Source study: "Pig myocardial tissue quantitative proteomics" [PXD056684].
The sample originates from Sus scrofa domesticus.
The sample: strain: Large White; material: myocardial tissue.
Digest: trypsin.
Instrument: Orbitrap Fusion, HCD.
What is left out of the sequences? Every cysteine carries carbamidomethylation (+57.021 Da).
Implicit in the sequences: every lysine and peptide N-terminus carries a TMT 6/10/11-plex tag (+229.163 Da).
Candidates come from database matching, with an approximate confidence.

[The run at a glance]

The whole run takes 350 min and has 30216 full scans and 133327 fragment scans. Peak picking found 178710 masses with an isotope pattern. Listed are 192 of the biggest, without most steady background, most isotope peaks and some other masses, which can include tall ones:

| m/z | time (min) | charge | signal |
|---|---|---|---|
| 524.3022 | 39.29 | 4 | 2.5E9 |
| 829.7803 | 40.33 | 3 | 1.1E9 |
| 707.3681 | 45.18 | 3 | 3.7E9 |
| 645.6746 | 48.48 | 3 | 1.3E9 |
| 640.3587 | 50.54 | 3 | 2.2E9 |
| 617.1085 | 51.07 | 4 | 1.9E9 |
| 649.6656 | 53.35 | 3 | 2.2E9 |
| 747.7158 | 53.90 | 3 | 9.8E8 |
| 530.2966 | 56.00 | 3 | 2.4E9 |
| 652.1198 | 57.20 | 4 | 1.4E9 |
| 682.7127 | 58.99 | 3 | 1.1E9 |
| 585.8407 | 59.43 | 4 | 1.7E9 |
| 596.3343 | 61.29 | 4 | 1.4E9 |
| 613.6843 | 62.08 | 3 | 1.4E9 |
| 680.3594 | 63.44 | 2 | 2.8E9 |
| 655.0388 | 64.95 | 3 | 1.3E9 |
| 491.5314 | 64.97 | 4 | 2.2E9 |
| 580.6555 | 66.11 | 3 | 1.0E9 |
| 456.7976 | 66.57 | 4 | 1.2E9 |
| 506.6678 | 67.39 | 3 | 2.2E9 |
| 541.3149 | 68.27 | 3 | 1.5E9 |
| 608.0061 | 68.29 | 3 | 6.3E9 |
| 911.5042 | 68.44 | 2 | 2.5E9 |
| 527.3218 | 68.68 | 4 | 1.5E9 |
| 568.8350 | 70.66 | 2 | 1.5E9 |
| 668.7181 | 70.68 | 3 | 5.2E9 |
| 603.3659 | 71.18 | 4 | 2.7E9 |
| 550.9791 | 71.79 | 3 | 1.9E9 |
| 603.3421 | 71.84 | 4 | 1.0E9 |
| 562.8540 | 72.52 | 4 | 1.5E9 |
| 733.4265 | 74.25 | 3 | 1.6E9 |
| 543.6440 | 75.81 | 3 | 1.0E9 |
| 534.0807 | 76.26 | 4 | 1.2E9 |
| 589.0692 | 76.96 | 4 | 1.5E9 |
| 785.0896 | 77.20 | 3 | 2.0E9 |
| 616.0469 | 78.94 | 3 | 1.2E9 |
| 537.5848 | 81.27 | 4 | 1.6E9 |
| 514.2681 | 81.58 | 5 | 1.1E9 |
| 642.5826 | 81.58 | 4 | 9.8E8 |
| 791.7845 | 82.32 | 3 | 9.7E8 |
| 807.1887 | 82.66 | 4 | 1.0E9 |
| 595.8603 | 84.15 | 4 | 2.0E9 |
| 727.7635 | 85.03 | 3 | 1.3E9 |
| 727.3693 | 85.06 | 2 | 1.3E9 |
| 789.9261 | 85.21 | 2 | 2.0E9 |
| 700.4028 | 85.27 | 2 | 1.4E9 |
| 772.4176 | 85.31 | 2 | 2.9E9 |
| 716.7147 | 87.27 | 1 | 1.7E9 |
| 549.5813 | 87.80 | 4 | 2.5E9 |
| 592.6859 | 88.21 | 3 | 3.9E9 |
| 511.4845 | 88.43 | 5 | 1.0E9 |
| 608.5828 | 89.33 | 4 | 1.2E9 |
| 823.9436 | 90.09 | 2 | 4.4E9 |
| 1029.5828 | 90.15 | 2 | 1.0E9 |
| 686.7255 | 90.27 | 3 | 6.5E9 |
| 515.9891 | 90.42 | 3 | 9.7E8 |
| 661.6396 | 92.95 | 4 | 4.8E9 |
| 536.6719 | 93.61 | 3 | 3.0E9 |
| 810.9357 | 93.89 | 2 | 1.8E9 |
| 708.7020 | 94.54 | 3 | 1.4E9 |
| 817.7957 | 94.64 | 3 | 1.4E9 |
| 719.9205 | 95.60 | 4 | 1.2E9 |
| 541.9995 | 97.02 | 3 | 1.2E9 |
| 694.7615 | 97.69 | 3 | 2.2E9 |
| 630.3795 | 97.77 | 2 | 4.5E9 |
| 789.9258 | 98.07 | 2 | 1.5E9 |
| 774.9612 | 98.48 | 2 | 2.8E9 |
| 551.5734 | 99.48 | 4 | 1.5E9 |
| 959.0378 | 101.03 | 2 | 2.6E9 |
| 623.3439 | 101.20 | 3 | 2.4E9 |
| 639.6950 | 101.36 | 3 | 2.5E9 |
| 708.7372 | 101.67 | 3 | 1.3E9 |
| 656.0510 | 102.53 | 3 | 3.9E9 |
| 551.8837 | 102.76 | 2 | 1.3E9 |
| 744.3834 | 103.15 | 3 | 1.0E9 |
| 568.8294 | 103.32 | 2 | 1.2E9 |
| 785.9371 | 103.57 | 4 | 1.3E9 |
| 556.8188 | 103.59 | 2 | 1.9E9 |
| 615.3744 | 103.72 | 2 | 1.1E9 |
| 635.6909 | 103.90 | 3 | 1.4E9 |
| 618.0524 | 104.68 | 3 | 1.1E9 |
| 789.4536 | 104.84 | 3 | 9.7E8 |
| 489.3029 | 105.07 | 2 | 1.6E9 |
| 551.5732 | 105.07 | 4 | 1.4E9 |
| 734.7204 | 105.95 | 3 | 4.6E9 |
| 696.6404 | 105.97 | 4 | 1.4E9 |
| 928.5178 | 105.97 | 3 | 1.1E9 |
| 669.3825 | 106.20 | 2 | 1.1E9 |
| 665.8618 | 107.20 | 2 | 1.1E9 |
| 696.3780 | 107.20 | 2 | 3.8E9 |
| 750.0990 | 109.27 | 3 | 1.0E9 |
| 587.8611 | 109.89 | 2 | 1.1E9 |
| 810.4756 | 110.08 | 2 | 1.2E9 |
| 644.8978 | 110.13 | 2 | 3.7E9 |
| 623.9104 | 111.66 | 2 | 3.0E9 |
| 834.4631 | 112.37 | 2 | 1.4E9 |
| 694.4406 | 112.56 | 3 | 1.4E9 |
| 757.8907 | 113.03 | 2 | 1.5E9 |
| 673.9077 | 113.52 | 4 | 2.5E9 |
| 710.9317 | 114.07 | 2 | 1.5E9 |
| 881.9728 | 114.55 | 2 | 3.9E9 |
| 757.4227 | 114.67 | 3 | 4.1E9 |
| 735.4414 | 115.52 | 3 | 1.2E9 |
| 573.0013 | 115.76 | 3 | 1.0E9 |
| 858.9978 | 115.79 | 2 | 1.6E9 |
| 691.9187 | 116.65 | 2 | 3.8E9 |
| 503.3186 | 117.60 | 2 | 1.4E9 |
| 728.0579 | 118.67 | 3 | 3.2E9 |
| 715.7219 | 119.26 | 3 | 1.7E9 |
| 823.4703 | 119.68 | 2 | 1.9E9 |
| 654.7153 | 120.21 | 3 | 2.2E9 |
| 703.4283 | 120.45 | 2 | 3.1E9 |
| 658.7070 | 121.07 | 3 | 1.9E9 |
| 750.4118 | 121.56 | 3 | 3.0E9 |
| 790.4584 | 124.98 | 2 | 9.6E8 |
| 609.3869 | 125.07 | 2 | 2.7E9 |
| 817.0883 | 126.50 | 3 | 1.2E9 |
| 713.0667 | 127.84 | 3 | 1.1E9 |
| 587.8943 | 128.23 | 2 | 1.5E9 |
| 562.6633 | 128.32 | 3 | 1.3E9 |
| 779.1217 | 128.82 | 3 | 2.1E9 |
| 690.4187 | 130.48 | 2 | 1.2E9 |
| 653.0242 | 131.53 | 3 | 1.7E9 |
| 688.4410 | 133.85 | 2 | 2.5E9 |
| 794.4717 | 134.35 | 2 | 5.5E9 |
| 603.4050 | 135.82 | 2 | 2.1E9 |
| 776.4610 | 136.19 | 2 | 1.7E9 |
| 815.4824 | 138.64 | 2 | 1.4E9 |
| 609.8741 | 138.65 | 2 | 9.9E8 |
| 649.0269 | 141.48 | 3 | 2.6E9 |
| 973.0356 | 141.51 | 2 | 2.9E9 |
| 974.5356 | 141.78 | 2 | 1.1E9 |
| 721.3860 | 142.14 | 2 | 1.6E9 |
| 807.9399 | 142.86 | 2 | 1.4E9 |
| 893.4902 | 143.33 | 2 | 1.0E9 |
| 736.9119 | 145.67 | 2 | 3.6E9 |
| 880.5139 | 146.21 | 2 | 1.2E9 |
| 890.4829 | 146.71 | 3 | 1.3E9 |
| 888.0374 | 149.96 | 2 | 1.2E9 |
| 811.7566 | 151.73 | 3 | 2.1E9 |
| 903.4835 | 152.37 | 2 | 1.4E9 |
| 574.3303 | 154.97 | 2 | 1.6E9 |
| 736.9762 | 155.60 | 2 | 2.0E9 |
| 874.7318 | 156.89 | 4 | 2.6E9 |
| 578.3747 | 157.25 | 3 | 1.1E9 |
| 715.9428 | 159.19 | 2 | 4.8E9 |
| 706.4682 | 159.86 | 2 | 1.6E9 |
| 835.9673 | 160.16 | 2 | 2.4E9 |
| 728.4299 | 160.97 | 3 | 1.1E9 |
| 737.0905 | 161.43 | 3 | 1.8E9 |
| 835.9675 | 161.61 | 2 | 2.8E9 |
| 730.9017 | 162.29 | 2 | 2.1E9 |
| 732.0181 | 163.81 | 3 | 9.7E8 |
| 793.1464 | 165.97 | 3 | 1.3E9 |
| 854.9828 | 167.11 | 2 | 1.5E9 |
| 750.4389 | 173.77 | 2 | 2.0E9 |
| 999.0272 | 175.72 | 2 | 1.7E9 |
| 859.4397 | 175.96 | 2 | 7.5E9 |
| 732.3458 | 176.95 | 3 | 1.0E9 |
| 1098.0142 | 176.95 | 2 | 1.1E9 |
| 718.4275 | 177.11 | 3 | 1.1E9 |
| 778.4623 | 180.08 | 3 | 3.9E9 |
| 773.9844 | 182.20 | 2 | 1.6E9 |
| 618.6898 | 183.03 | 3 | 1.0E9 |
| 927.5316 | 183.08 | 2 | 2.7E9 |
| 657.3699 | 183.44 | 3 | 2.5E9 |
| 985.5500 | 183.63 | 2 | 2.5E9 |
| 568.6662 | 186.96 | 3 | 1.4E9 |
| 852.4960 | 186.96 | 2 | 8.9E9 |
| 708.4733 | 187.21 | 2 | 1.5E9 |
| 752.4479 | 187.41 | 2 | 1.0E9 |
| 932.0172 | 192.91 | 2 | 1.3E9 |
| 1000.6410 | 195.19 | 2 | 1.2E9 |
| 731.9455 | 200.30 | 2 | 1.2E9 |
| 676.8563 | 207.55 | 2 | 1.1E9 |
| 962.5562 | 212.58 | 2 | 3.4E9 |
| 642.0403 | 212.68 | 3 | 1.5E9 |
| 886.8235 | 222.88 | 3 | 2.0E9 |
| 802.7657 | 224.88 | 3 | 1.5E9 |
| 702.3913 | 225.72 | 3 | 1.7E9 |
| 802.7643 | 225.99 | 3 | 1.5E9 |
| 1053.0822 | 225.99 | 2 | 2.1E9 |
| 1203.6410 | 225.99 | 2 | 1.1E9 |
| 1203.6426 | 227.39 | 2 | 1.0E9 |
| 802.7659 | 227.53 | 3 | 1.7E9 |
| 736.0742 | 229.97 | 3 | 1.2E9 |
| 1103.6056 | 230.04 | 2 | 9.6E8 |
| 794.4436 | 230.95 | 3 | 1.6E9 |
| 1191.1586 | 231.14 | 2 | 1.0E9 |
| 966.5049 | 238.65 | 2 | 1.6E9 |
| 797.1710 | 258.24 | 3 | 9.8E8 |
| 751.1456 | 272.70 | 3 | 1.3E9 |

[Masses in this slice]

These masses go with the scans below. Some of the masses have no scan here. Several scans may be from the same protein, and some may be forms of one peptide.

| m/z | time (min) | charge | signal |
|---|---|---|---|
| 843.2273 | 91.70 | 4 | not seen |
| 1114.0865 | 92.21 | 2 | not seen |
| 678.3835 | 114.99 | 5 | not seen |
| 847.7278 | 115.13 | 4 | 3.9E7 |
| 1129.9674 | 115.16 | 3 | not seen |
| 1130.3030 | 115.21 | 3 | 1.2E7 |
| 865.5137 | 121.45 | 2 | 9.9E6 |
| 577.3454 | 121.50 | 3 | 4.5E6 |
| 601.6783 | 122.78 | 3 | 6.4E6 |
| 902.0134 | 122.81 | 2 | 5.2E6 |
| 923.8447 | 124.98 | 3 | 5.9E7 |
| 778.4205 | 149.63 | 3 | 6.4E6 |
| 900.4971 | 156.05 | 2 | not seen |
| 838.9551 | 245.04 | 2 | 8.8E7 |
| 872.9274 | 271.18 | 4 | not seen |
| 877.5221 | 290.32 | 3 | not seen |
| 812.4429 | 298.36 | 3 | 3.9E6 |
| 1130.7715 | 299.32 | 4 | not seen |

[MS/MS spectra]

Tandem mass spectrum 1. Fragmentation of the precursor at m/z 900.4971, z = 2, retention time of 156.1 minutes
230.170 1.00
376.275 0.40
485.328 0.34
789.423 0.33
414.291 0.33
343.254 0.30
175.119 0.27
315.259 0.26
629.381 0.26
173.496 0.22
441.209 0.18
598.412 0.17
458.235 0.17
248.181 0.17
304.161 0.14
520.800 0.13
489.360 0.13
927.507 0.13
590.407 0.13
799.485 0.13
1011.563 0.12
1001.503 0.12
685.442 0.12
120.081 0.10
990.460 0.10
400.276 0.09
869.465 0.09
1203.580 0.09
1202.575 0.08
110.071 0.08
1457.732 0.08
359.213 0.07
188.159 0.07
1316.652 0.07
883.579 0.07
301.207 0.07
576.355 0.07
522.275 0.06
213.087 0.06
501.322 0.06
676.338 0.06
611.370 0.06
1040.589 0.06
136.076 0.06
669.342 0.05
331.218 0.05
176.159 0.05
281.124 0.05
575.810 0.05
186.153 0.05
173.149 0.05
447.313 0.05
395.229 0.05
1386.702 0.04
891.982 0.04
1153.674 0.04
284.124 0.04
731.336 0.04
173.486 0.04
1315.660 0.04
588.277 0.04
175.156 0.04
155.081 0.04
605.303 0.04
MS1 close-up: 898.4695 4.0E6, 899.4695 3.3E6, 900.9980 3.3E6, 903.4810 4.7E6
Annotation: 175.12 = y1+ +R; 304.16 = y2+ +E; 458.24 = y4+ +PG; 605.30 = y5+ +F; 676.34 = y6+ +A; 789.42 = y7+ +I; 1001.50 = y9+ +PD; 1202.58 = y11+ +SN; 1315.66 = y12+ +I; 1386.70 = y13+ +A; 1457.73 = y14+ +A; 343.25 = b1+ +I; 414.29 = b2+ +A; 485.33 = b3+ +A; 598.41 = b4+ +I; 685.44 = b5+ +S; 799.49 = b6+ +N; 1011.56 = b8+ +PD; 441.21 = y4-NH3+; 588.28 = y5-NH3+; 315.26 = a1+; 891.98 = p-NH3++; 155.08 = internal PG; 213.09 = internal PD; 284.12 = internal PGE; 120.08 = F immonium; 230.17 = tag ion; 1203.58 = y11+ isotope
Match: IAAISNPDIAFPGER
Estimated probability: 0.99

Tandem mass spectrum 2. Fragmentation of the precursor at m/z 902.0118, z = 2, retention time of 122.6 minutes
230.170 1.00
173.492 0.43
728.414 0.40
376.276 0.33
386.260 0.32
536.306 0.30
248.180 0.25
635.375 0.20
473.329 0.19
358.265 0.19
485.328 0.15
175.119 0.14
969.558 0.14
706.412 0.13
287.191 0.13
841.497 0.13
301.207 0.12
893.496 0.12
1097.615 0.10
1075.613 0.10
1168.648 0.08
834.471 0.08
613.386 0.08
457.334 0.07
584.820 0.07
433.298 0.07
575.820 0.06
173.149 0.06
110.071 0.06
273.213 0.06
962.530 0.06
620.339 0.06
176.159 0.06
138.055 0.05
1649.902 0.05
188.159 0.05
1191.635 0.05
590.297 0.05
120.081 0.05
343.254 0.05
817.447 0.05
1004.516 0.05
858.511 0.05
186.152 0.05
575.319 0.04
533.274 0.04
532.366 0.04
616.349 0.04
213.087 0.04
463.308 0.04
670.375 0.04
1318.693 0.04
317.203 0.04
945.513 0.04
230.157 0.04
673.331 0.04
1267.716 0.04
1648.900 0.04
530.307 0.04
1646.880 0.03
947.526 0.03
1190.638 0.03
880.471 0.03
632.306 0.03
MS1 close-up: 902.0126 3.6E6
Annotation: 376.28 = y1+ +K; 536.31 = y2+ +C; 635.38 = y3+ +V; 706.41 = y4+ +A; 834.47 = y5+ +Q; 962.53 = y6+ +Q; 1075.61 = y7+ +L; 1190.64 = y8+ +D; 1318.69 = y9+ +Q; 287.19 = b1+ +G; 386.26 = b2+ +V; 485.33 = b3+ +V; 613.39 = b4+ +Q; 728.41 = b5+ +D; 841.50 = b6+ +L; 969.56 = b7+ +Q; 1097.62 = b8+ +Q; 1168.65 = b9+ +A; 1267.72 = b10+ +V; 817.45 = y5-NH3+; 358.27 = a2+; 457.33 = a3+; 893.50 = p-NH3++; 230.17 = tag ion
Match: GVVQDLQQAVCK
Estimated probability: 0.99

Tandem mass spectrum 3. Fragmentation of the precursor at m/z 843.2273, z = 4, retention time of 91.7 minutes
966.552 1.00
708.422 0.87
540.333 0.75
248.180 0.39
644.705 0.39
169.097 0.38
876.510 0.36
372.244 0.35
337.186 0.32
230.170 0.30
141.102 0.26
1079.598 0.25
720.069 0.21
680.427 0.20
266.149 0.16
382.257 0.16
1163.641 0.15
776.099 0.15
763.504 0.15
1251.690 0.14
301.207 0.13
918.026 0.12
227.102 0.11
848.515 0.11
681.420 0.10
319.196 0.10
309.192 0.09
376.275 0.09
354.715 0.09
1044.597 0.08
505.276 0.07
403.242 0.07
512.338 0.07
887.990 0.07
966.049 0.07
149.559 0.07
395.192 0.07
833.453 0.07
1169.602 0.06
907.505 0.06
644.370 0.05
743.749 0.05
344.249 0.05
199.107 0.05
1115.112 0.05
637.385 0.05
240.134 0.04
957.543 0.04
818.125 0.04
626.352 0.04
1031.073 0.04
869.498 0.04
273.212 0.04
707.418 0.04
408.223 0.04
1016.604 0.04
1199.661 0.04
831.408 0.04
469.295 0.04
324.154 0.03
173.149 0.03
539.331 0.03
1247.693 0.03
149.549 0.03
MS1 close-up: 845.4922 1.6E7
Annotation: 376.28 = y1+ +K; 1031.07 = y15++; 1079.60 = y16++ +P; 720.07 = y16+++; 1115.11 = y17++ +A; 743.75 = y17+++; 1163.64 = y18++ +P; 776.10 = y18+++; 1247.69 = y20++ +PA; 301.21 = b1+ +A; 372.24 = b2+ +A; 469.30 = b3+ +P; 540.33 = b4+ +A; 637.39 = b5+ +P; 708.42 = b6+ +A; 876.51 = b8+ +PA; 1044.60 = b10+ +PA; 273.21 = a1+; 344.25 = a2+; 512.34 = a4+; 680.43 = a6+; 848.52 = a8+; 1016.60 = a10+; 240.13 = internal APA; 266.15 = internal PAP; 337.19 = internal APAP; 505.28 = internal PAPAPA; 230.17 = tag ion
Match: AAPAPAPAPAPAPAPPPE[Dehydrated]PAKEPTFDPK
Estimated probability: 0.10
Alternative assignments: AAPAPAPAPAPAPAPPPEPAKE[Dehydrated]PTFDPK - 0.10; AAPAPAPAPAPAPAPPPEPAKEPTFD[Dehydrated]PK - 0.10; something unlisted - 0.70
The site of the modification is ambiguous.

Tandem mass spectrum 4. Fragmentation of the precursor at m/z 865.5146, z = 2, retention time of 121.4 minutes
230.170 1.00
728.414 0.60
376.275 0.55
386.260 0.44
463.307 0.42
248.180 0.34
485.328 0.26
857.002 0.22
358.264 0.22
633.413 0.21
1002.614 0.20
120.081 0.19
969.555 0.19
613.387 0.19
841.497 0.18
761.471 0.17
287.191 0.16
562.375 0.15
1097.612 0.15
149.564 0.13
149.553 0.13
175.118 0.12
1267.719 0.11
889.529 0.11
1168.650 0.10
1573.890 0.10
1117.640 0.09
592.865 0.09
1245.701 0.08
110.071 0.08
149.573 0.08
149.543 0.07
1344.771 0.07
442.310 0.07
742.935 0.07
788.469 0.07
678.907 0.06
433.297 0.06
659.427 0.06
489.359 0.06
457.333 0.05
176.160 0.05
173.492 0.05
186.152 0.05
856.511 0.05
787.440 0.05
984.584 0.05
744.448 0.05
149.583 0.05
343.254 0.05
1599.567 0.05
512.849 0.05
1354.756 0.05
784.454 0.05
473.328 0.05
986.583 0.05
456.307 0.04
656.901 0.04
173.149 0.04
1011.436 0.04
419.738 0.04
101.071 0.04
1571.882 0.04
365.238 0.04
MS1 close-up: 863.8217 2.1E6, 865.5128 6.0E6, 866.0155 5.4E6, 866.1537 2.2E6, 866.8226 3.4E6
Annotation: 376.28 = y1+ +K; 463.31 = y2+ +S; 562.38 = y3+ +V; 633.41 = y4+ +A; 761.47 = y5+ +Q; 889.53 = y6+ +Q; 1002.61 = y7+ +L; 1117.64 = y8+ +D; 1245.70 = y9+ +Q; 1344.77 = y10+ +V; 287.19 = b1+ +G; 386.26 = b2+ +V; 485.33 = b3+ +V; 613.39 = b4+ +Q; 728.41 = b5+ +D; 841.50 = b6+ +L; 969.56 = b7+ +Q; 1097.61 = b8+ +Q; 1168.65 = b9+ +A; 1267.72 = b10+ +V; 1354.76 = b11+ +S; 744.45 = y5-NH3+; 358.26 = a2+; 457.33 = a3+; 856.51 = p-H2O++; 857.00 = p-NH3++; 101.07 = Q immonium; 230.17 = tag ion
Match: GVVQDLQQAVSK
Estimated probability: 0.99

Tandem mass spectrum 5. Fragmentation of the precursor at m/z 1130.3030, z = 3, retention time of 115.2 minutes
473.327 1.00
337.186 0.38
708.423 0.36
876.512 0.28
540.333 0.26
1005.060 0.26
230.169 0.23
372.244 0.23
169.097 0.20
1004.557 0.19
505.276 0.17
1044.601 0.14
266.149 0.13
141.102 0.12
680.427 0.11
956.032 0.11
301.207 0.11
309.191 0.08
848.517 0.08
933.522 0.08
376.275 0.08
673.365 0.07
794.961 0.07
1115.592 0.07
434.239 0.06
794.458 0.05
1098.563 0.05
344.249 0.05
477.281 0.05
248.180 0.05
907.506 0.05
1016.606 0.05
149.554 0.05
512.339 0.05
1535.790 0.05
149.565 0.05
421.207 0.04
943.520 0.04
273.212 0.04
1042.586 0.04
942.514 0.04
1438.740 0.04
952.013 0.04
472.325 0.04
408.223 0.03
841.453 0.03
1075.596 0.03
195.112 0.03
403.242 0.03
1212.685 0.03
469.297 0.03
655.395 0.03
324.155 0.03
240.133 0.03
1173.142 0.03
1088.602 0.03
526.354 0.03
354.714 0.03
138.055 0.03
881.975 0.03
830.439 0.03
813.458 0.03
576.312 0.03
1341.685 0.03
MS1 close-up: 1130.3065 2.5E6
Annotation: 376.28 = y1+ +K; 473.33 = y2+ +P; 933.52 = y6+; 794.46 = y10++; 907.51 = y12++ +PE; 956.03 = y13++ +P; 1004.56 = y14++ +P; 1088.60 = y16++ +PA; 301.21 = b1+ +A; 372.24 = b2+ +A; 469.30 = b3+ +P; 540.33 = b4+ +A; 708.42 = b6+ +PA; 876.51 = b8+ +PA; 1044.60 = b10+ +PA; 1212.69 = b12+ +PA; 273.21 = a1+; 344.25 = a2+; 512.34 = a4+; 680.43 = a6+; 848.52 = a8+; 1016.61 = a10+; 141.10 = internal AP-CO; 169.10 = internal AP; 195.11 = internal PP; 240.13 = internal APA; 266.15 = internal PAP; 324.16 = internal PPE; 337.19 = internal APAP; 421.21 = internal PPPE; 434.24 = internal PAPAP; 505.28 = internal PAPAPA; 526.35 = internal PAK; 655.40 = internal EPAK; 230.17 = tag ion; 794.96 = y10++ isotope; 1005.06 = y14++ isotope
Match: AAPAPAPAPAPAPAPPPEPAKEPTFDPK selected as M+1
Estimated probability: 0.99

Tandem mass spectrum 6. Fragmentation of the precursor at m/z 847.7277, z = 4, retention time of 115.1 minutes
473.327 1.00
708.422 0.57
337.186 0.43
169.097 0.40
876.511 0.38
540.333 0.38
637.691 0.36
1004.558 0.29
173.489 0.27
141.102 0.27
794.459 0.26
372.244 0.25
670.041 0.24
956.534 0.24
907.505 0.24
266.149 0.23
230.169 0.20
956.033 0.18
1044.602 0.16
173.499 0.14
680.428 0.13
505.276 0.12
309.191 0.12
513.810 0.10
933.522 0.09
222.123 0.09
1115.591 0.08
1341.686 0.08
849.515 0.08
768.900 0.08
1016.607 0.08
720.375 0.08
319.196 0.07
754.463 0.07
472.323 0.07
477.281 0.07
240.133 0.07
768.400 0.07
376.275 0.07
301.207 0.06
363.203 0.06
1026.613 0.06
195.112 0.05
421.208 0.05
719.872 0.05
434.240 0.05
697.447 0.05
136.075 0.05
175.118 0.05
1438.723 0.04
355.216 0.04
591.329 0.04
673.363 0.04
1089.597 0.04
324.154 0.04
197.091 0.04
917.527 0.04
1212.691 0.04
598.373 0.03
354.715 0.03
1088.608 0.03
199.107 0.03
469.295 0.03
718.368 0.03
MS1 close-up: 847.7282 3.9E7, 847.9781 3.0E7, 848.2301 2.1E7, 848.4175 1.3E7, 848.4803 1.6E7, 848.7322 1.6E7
Annotation: 376.28 = y1+ +K; 473.33 = y2+ +P; 933.52 = y6+; 794.46 = y10++; 907.51 = y12++ +PE; 956.03 = y13++ +P; 637.69 = y13+++; 1004.56 = y14++ +P; 670.04 = y14+++; 1088.61 = y16++ +PA; 301.21 = b1+ +A; 372.24 = b2+ +A; 469.30 = b3+ +P; 540.33 = b4+ +A; 708.42 = b6+ +PA; 876.51 = b8+ +PA; 1044.60 = b10+ +PA; 1212.69 = b12+ +PA; 680.43 = a6+; 1016.61 = a10+; 141.10 = internal AP-CO; 169.10 = internal AP; 195.11 = internal PP; 199.11 = internal PT; 240.13 = internal APA; 266.15 = internal PAP; 324.15 = internal PPE; 337.19 = internal APAP; 363.20 = internal PAPP; 421.21 = internal PPPE; 434.24 = internal PAPAP; 505.28 = internal PAPAPA; 230.17 = tag ion; 956.53 = y13++ isotope
Match: AAPAPAPAPAPAPAPPPEPAKEPTFDPK
Estimated probability: 0.99

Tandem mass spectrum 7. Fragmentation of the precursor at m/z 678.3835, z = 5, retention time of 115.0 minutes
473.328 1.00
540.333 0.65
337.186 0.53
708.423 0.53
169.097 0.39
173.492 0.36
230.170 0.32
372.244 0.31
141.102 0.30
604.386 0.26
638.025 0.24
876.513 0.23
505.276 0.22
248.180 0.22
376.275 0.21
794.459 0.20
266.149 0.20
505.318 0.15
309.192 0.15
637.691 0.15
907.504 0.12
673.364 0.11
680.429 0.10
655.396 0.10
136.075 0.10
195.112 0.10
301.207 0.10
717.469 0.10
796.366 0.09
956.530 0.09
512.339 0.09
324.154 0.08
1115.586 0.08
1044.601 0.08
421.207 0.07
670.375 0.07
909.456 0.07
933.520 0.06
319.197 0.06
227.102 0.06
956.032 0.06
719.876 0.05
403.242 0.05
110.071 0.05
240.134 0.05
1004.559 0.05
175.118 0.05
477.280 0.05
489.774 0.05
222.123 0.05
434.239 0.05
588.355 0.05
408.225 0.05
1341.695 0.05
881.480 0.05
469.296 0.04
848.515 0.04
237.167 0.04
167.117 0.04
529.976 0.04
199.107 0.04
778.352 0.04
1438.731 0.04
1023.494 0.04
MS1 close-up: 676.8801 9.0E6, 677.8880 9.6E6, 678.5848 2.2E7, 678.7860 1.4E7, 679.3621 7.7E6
The same neutral mass as scan 6, in a different charge state and at about the same time. The peaks in common include that scan's y1+, y2+, y6+, y10++, y12++, y13++, y13+++ and y14++.
Annotation: 376.28 = y1+ +K; 473.33 = y2+ +P; 237.17 = y2++; 588.36 = y3+ +D; 933.52 = y6+ +PTF; 794.46 = y10++; 529.98 = y10+++; 907.50 = y12++ +PE; 956.03 = y13++ +P; 637.69 = y13+++; 1004.56 = y14++ +P; 301.21 = b1+ +A; 372.24 = b2+ +A; 469.30 = b3+ +P; 540.33 = b4+ +A; 708.42 = b6+ +PA; 876.51 = b8+ +PA; 1044.60 = b10+ +PA; 512.34 = a4+; 680.43 = a6+; 848.52 = a8+; 141.10 = internal AP-CO; 167.12 = internal PP-CO; 169.10 = internal AP; 195.11 = internal PP; 199.11 = internal PT; 227.10 = internal PE; 240.13 = internal APA; 266.15 = internal PAP; 324.15 = internal PPE; 337.19 = internal APAP; 421.21 = internal PPPE; 434.24 = internal PAPAP; 505.28 = internal PAPAPA; 655.40 = internal EPAK; 230.17 = tag ion; 638.03 = y13+++ isotope; 956.53 = y13++ isotope
Match: AAPAPAPAPAPAPAPPPEPAKEPTFDPK
Estimated probability: 0.99

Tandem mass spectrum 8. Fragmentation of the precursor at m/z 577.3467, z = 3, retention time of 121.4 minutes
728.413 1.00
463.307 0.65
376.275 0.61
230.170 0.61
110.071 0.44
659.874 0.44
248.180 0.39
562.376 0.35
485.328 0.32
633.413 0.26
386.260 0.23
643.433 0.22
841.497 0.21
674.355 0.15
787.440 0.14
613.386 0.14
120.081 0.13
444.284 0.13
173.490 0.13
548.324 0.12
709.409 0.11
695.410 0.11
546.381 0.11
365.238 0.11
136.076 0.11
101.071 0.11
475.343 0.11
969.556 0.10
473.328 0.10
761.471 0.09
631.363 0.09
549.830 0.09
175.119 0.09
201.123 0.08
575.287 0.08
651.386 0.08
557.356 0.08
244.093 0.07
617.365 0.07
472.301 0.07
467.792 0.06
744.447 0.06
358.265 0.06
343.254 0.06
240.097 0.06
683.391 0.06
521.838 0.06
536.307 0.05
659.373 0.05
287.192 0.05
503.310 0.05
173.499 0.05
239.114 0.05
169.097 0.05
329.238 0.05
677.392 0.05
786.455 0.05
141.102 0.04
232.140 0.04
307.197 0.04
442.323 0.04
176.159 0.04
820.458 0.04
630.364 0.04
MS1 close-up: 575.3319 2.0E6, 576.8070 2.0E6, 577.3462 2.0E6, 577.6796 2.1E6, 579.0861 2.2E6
The same neutral mass as scan 4, at another charge and at about the same time. The peaks in common include scan 4's b5+, b6+, b7+, y1+, y2+, y3+, y4+ and y5+.
Annotation: 376.28 = y1+ +K; 463.31 = y2+ +S; 562.38 = y3+ +V; 633.41 = y4+ +A; 761.47 = y5+ +Q; 287.19 = b1+ +G; 386.26 = b2+ +V; 485.33 = b3+ +V; 613.39 = b4+ +Q; 728.41 = b5+ +D; 841.50 = b6+ +L; 969.56 = b7+ +Q; 744.45 = y5-NH3+; 358.27 = a2+; 244.09 = internal QD; 101.07 = Q immonium; 230.17 = tag ion
Match: GVVQDLQQAVSK
Estimated probability: 0.99

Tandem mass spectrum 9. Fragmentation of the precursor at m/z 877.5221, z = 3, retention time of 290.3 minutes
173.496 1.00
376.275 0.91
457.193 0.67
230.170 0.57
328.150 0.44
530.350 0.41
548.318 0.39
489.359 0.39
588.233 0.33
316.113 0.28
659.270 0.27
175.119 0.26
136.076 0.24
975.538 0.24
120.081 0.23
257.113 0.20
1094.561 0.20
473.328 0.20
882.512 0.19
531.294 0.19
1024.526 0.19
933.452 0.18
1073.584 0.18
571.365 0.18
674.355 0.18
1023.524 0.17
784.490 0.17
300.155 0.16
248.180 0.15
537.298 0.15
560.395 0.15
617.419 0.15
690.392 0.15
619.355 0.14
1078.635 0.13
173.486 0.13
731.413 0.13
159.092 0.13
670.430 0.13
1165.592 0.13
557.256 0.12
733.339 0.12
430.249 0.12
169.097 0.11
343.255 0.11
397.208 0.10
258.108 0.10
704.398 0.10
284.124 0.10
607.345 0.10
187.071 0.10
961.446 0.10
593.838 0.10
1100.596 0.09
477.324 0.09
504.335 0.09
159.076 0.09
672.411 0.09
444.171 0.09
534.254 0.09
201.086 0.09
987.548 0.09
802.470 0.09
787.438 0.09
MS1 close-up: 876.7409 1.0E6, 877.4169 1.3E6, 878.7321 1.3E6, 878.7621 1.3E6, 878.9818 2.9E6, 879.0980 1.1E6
Annotation: 376.28 = y1+ +K; 489.36 = y2+ +L; 617.42 = y3+ +Q; 343.26 = b1+ +L; 571.37 = b3+ +ID; 670.43 = b4+ +V; 882.51 = b6+ +PD; 1078.64 = b8+ +PV; 230.17 = tag ion
Match: LIDVPDPVPALDLGQQLQLK
Estimated probability: 0.90

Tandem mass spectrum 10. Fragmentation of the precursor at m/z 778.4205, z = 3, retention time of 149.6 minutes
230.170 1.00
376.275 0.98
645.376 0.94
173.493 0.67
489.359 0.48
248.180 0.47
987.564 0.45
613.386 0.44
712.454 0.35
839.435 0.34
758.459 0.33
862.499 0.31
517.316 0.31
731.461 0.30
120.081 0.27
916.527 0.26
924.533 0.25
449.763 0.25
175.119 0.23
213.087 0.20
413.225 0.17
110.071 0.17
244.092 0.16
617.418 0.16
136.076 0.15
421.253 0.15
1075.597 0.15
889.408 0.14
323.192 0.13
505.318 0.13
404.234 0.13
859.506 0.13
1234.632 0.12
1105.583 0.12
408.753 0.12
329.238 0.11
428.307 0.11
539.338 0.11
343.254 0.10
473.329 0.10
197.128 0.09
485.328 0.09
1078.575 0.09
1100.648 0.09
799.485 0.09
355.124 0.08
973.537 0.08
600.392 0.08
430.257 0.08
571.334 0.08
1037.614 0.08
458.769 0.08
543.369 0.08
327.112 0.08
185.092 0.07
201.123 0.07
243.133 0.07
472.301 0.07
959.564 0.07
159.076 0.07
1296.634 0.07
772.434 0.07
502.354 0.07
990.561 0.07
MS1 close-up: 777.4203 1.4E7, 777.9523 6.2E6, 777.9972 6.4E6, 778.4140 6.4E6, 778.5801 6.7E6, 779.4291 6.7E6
Annotation: 175.12 = y1+ +R; 413.23 = y3+ +HT; 839.44 = y7+; 1296.63 = y11+; 329.24 = b1+ +V; 428.31 = b2+ +V; 485.33 = b3+ +G; 613.39 = b4+ +Q; 712.45 = b5+ +V; 924.53 = b7+ +PD; 1037.61 = b8+ +L; 110.07 = H immonium; 230.17 = tag ion
Match: VVGQVPDLPSCLPLTDHTR
Estimated probability: 0.99
Looks chimeric with: SSIQITGALEDQMNQLK, charge 3, m/z 778.76; its peaks: 376.28 = y1+; 404.23 = b2+; 489.36 = y2+; 517.32 = b3+; 617.42 = y3+; 645.38 = b4+; 731.46 = y4+; 758.46 = b5+; 859.51 = b6+; 862.50 = y5+; 916.53 = b7+; 987.56 = b8+; 990.56 = y6+; 1100.65 = b9+; 1105.58 = y7+; 1234.63 = y8+

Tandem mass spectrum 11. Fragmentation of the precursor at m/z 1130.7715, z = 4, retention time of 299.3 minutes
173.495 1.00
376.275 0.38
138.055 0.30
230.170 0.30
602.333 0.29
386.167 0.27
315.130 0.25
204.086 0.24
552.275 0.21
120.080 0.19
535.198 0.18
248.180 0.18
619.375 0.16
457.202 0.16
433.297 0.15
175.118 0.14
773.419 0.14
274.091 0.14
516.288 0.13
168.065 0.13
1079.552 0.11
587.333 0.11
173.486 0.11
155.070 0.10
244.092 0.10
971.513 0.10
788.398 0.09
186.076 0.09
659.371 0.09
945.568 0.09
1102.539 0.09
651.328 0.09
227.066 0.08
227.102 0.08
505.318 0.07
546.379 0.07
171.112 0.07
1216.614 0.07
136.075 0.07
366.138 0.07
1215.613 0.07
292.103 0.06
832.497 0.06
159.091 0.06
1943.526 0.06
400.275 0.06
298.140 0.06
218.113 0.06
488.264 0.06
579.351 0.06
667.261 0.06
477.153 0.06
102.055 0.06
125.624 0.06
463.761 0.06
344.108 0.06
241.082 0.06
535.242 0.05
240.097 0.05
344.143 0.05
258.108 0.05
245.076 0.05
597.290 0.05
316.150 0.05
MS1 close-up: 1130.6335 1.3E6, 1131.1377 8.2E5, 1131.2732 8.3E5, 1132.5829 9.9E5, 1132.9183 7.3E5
Annotation: none
Match: not identified
Some peaks fit a peptide that may have been co-isolated: GLSDGEWQLVLNVWGK, charge 2, m/z 1130.13; its peaks: 376.28 = y1+; 400.28 = b2+; 433.30 = y2+; 602.33 = b4+; 619.38 = y3+; 788.40 = b6+; 945.57 = y6+; 1102.54 = b8+; 1215.61 = b9+

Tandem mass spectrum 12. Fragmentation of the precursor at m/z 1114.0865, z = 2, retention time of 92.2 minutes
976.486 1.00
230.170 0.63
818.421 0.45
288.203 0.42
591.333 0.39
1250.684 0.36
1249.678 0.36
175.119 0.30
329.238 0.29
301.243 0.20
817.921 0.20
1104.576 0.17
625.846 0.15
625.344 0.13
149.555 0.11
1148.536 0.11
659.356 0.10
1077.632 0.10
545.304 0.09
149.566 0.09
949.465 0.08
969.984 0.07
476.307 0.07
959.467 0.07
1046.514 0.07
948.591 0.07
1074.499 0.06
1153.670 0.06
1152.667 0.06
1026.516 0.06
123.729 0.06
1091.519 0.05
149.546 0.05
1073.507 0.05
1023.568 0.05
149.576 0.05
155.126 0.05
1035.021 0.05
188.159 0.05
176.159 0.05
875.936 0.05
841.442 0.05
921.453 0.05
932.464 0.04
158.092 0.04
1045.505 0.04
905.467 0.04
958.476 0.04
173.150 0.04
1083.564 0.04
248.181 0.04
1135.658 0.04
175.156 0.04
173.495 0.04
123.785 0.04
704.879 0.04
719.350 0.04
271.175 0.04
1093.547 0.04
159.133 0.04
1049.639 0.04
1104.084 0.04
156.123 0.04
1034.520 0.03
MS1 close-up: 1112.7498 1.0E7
Annotation: 175.12 = y1+ +R; 288.20 = y2+ +L; 545.30 = y5+ +GAE; 329.24 = b1+ +V; 476.31 = b2+ +F; 591.33 = b3+ +D; 948.59 = b4+ +K; 1077.63 = b5+ +E; 158.09 = y1-NH3+; 271.18 = y2-NH3+; 1045.51 = y10-H2O+; 301.24 = a1+; 1049.64 = a5+; 230.17 = tag ion
Match: VFDKESNGTVM[Oxidation]GAELR
Estimated probability: 0.90

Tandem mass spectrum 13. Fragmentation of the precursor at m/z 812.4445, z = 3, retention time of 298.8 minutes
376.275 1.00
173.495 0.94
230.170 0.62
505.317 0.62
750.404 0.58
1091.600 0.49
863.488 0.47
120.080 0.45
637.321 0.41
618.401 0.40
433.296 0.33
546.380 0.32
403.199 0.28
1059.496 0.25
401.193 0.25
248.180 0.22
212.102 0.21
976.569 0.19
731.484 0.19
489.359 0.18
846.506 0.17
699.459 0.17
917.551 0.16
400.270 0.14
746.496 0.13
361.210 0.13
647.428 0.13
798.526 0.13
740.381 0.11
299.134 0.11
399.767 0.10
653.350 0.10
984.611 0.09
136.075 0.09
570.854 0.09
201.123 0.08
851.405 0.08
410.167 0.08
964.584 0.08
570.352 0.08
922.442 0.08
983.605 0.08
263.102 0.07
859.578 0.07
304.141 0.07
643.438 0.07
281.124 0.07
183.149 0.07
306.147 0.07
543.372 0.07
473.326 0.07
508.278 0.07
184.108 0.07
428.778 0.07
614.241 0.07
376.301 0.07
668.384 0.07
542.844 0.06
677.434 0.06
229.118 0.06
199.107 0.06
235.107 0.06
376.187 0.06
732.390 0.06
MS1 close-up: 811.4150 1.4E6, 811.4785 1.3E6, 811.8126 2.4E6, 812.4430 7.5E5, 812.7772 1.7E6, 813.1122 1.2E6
Annotation: 376.28 = y1+ +K; 505.32 = y2+ +E; 618.40 = y3+ +L; 731.48 = y4+ +L; 846.51 = y5+ +D; 917.55 = y6+ +A; 361.21 = b1+ +M; 508.28 = b2+ +F; 637.32 = b3+ +E; 750.40 = b4+ +I; 863.49 = b5+ +L; 976.57 = b6+ +L; 1091.60 = b7+ +D; 732.39 = b4-H2O+; 184.11 = internal PN-CO; 201.12 = internal LD-CO; 212.10 = internal PN; 229.12 = internal LD; 281.12 = internal PNS-H2O; 299.13 = internal PNS; 614.24 = internal PNSEAD; 120.08 = F immonium; 230.17 = tag ion
Match: MFEILLDPNSEADLLEK
Estimated probability: 0.99
Looks chimeric with: ITVVGVGQVGMACAISILGK, charge 3, m/z 811.14; its peaks: 433.30 = y2+; 543.37 = b3+; 546.38 = y3+; 699.46 = b5+; 746.50 = y5+; 798.53 = b6+; 859.58 = y6+; 983.61 = b8+

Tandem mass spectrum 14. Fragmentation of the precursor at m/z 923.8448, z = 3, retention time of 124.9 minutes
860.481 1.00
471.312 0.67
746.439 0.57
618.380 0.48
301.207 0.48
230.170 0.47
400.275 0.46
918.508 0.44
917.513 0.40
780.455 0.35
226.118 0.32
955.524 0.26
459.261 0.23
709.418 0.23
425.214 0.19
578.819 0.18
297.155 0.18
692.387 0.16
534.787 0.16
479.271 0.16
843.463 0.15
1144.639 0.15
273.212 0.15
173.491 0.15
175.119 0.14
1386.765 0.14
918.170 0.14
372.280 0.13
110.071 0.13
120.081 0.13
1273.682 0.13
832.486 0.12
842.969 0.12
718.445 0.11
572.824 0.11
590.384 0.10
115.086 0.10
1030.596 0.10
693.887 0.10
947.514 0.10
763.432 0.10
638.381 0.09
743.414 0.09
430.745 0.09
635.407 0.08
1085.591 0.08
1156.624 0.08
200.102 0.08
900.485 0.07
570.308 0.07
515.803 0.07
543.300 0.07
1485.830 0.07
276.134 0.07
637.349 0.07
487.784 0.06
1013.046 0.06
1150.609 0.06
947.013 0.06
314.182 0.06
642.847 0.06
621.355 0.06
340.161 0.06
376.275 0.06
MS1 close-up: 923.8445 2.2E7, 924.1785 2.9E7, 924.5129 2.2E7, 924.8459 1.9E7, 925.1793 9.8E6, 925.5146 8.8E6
Annotation: none
Match: unknown

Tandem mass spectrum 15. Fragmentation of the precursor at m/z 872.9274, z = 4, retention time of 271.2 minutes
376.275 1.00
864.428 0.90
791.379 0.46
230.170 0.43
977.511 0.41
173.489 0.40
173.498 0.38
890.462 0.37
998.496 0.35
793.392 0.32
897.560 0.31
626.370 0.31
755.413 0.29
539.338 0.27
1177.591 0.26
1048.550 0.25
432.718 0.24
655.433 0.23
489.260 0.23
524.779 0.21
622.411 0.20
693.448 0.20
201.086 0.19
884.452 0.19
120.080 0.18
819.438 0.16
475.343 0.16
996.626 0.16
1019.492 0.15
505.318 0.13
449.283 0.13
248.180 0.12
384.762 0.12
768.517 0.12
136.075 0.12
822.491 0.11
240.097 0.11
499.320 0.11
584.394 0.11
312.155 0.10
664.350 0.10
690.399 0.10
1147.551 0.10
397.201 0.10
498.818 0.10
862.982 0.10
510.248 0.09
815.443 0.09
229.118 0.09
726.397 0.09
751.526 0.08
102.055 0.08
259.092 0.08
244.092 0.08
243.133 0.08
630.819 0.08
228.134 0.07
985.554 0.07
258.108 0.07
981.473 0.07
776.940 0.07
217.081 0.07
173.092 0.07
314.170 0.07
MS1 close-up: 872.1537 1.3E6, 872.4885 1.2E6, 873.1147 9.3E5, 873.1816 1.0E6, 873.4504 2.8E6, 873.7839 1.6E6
Annotation: 376.28 = y1+ +K; 475.34 = y2+ +V; 622.41 = y3+ +F; 693.45 = y4+ +A; 822.49 = y5+ +E; 985.55 = y6+ +Y; 791.38 = b5+; 1019.49 = b7+ +VE; 1147.55 = b8+ +Q; 244.09 = internal AN[Deamidated]G; 102.06 = E immonium; 120.08 = F immonium; 136.08 = Y immonium; 230.17 = tag ion
Match: MTEAEVEQLLAGQEDAN[Deamidated]GCINYEAFVK
Estimated probability: 0.75
Alternative assignments: MTEAEVEQLLAGQEDANGCIN[Deamidated]YEAFVK - 0.10; something unlisted - 0.15

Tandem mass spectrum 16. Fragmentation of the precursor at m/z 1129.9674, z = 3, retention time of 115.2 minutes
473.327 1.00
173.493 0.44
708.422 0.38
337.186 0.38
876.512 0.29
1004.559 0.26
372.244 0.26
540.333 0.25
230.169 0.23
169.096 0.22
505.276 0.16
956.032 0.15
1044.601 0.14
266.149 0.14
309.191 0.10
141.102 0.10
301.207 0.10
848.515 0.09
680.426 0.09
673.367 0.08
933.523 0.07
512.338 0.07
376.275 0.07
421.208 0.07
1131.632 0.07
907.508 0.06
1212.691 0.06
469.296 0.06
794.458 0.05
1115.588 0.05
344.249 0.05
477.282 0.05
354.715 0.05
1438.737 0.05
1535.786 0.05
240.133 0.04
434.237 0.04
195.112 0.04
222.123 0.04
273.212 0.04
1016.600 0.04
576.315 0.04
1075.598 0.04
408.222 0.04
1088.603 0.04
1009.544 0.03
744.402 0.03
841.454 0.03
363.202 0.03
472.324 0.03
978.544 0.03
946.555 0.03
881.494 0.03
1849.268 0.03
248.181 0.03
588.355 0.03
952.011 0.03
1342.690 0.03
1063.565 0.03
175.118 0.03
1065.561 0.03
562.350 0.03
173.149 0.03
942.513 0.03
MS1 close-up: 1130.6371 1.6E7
Same neutral mass as scan 7, at another charge and at about the same time. Recurring here: that scan's y1+, y2+, y3+, y6+, y10++, y12++, y13++ and y14++.
Annotation: 376.28 = y1+ +K; 473.33 = y2+ +P; 588.36 = y3+ +D; 933.52 = y6+ +PTF; 794.46 = y10++; 907.51 = y12++ +PE; 956.03 = y13++ +P; 1004.56 = y14++ +P; 1088.60 = y16++ +PA; 301.21 = b1+ +A; 372.24 = b2+ +A; 469.30 = b3+ +P; 540.33 = b4+ +A; 708.42 = b6+ +PA; 876.51 = b8+ +PA; 1044.60 = b10+ +PA; 1212.69 = b12+ +PA; 273.21 = a1+; 344.25 = a2+; 512.34 = a4+; 680.43 = a6+; 848.52 = a8+; 1016.60 = a10+; 141.10 = internal AP-CO; 169.10 = internal AP; 195.11 = internal PP; 240.13 = internal APA; 266.15 = internal PAP; 337.19 = internal APAP; 363.20 = internal PAPP; 421.21 = internal PPPE; 434.24 = internal PAPAP; 505.28 = internal PAPAPA; 881.49 = internal PEPAKE; 230.17 = tag ion
Match: AAPAPAPAPAPAPAPPPEPAKEPTFDPK
Estimated probability: 0.99

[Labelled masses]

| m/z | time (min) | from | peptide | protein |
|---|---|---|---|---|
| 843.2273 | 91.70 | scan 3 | AAPAPAPAPAPAPAPPPE[Dehydrated]PAKEPTFDPK (only a guess) | MYL4, if the peptide is right |
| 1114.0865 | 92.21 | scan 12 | VFDKESNGTVM[Oxidation]GAELR | MYL4 |
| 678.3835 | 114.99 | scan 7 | AAPAPAPAPAPAPAPPPEPAKEPTFDPK | MYL4 |
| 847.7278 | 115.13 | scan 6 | AAPAPAPAPAPAPAPPPEPAKEPTFDPK | MYL4 |
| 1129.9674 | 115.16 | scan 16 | AAPAPAPAPAPAPAPPPEPAKEPTFDPK | MYL4 |
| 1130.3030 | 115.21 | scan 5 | AAPAPAPAPAPAPAPPPEPAKEPTFDPK selected as M+1 | MYL4 |
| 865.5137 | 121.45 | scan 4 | GVVQDLQQAVSK | Elongation factor 1-delta (A0A8D1T4Y9) |
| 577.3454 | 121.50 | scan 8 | GVVQDLQQAVSK | Elongation factor 1-delta (A0A8D1T4Y9) |
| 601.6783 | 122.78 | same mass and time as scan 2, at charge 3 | GVVQDLQQAVCK | a variant or close relative of Elongation factor 1-delta (A0A8D1T4Y9) |
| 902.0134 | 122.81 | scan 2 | GVVQDLQQAVCK | a variant or close relative of Elongation factor 1-delta (A0A8D1T4Y9) |
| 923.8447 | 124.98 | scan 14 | unassigned | - |
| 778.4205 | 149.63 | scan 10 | VVGQVPDLPSCLPLTDHTR | Unc-45 myosin chaperone B (A0A8D1GAF6) |
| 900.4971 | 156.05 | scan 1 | IAAISNPDIAFPGER | Unc-45 myosin chaperone B (A0A8D1GAF6) |
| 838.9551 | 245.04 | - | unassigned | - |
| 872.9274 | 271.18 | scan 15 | MTEAEVEQLLAGQEDAN[Deamidated]GCINYEAFVK (uncertain) | MYL4 |
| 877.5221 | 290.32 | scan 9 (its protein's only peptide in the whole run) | LIDVPDPVPALDLGQQLQLK | CUX1 (rests on one peptide) |
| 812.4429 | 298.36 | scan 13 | MFEILLDPNSEADLLEK | Unc-45 myosin chaperone B (A0A8D1GAF6) |
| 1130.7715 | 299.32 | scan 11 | unassigned | - |

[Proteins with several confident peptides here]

- Scans 1, 10 and 13: 3 peptides of Unc-45 myosin chaperone B (A0A8D1GAF6). These scans cover residues 141-157, 334-352 and 699-713 of its 955 residues.
- Scans 2, 4 and 8: 2 peptides of Elongation factor 1-delta (A0A8D1T4Y9) or of its close relatives.
- Scans 5, 6, 7, 12, 15 and 16: 3 peptides of Myosin light chain 4 (MYL4, F1RRT2). These scans cover residues 15-42, 141-156 and 166-192 of its 197 residues. Scan 3 may belong here too.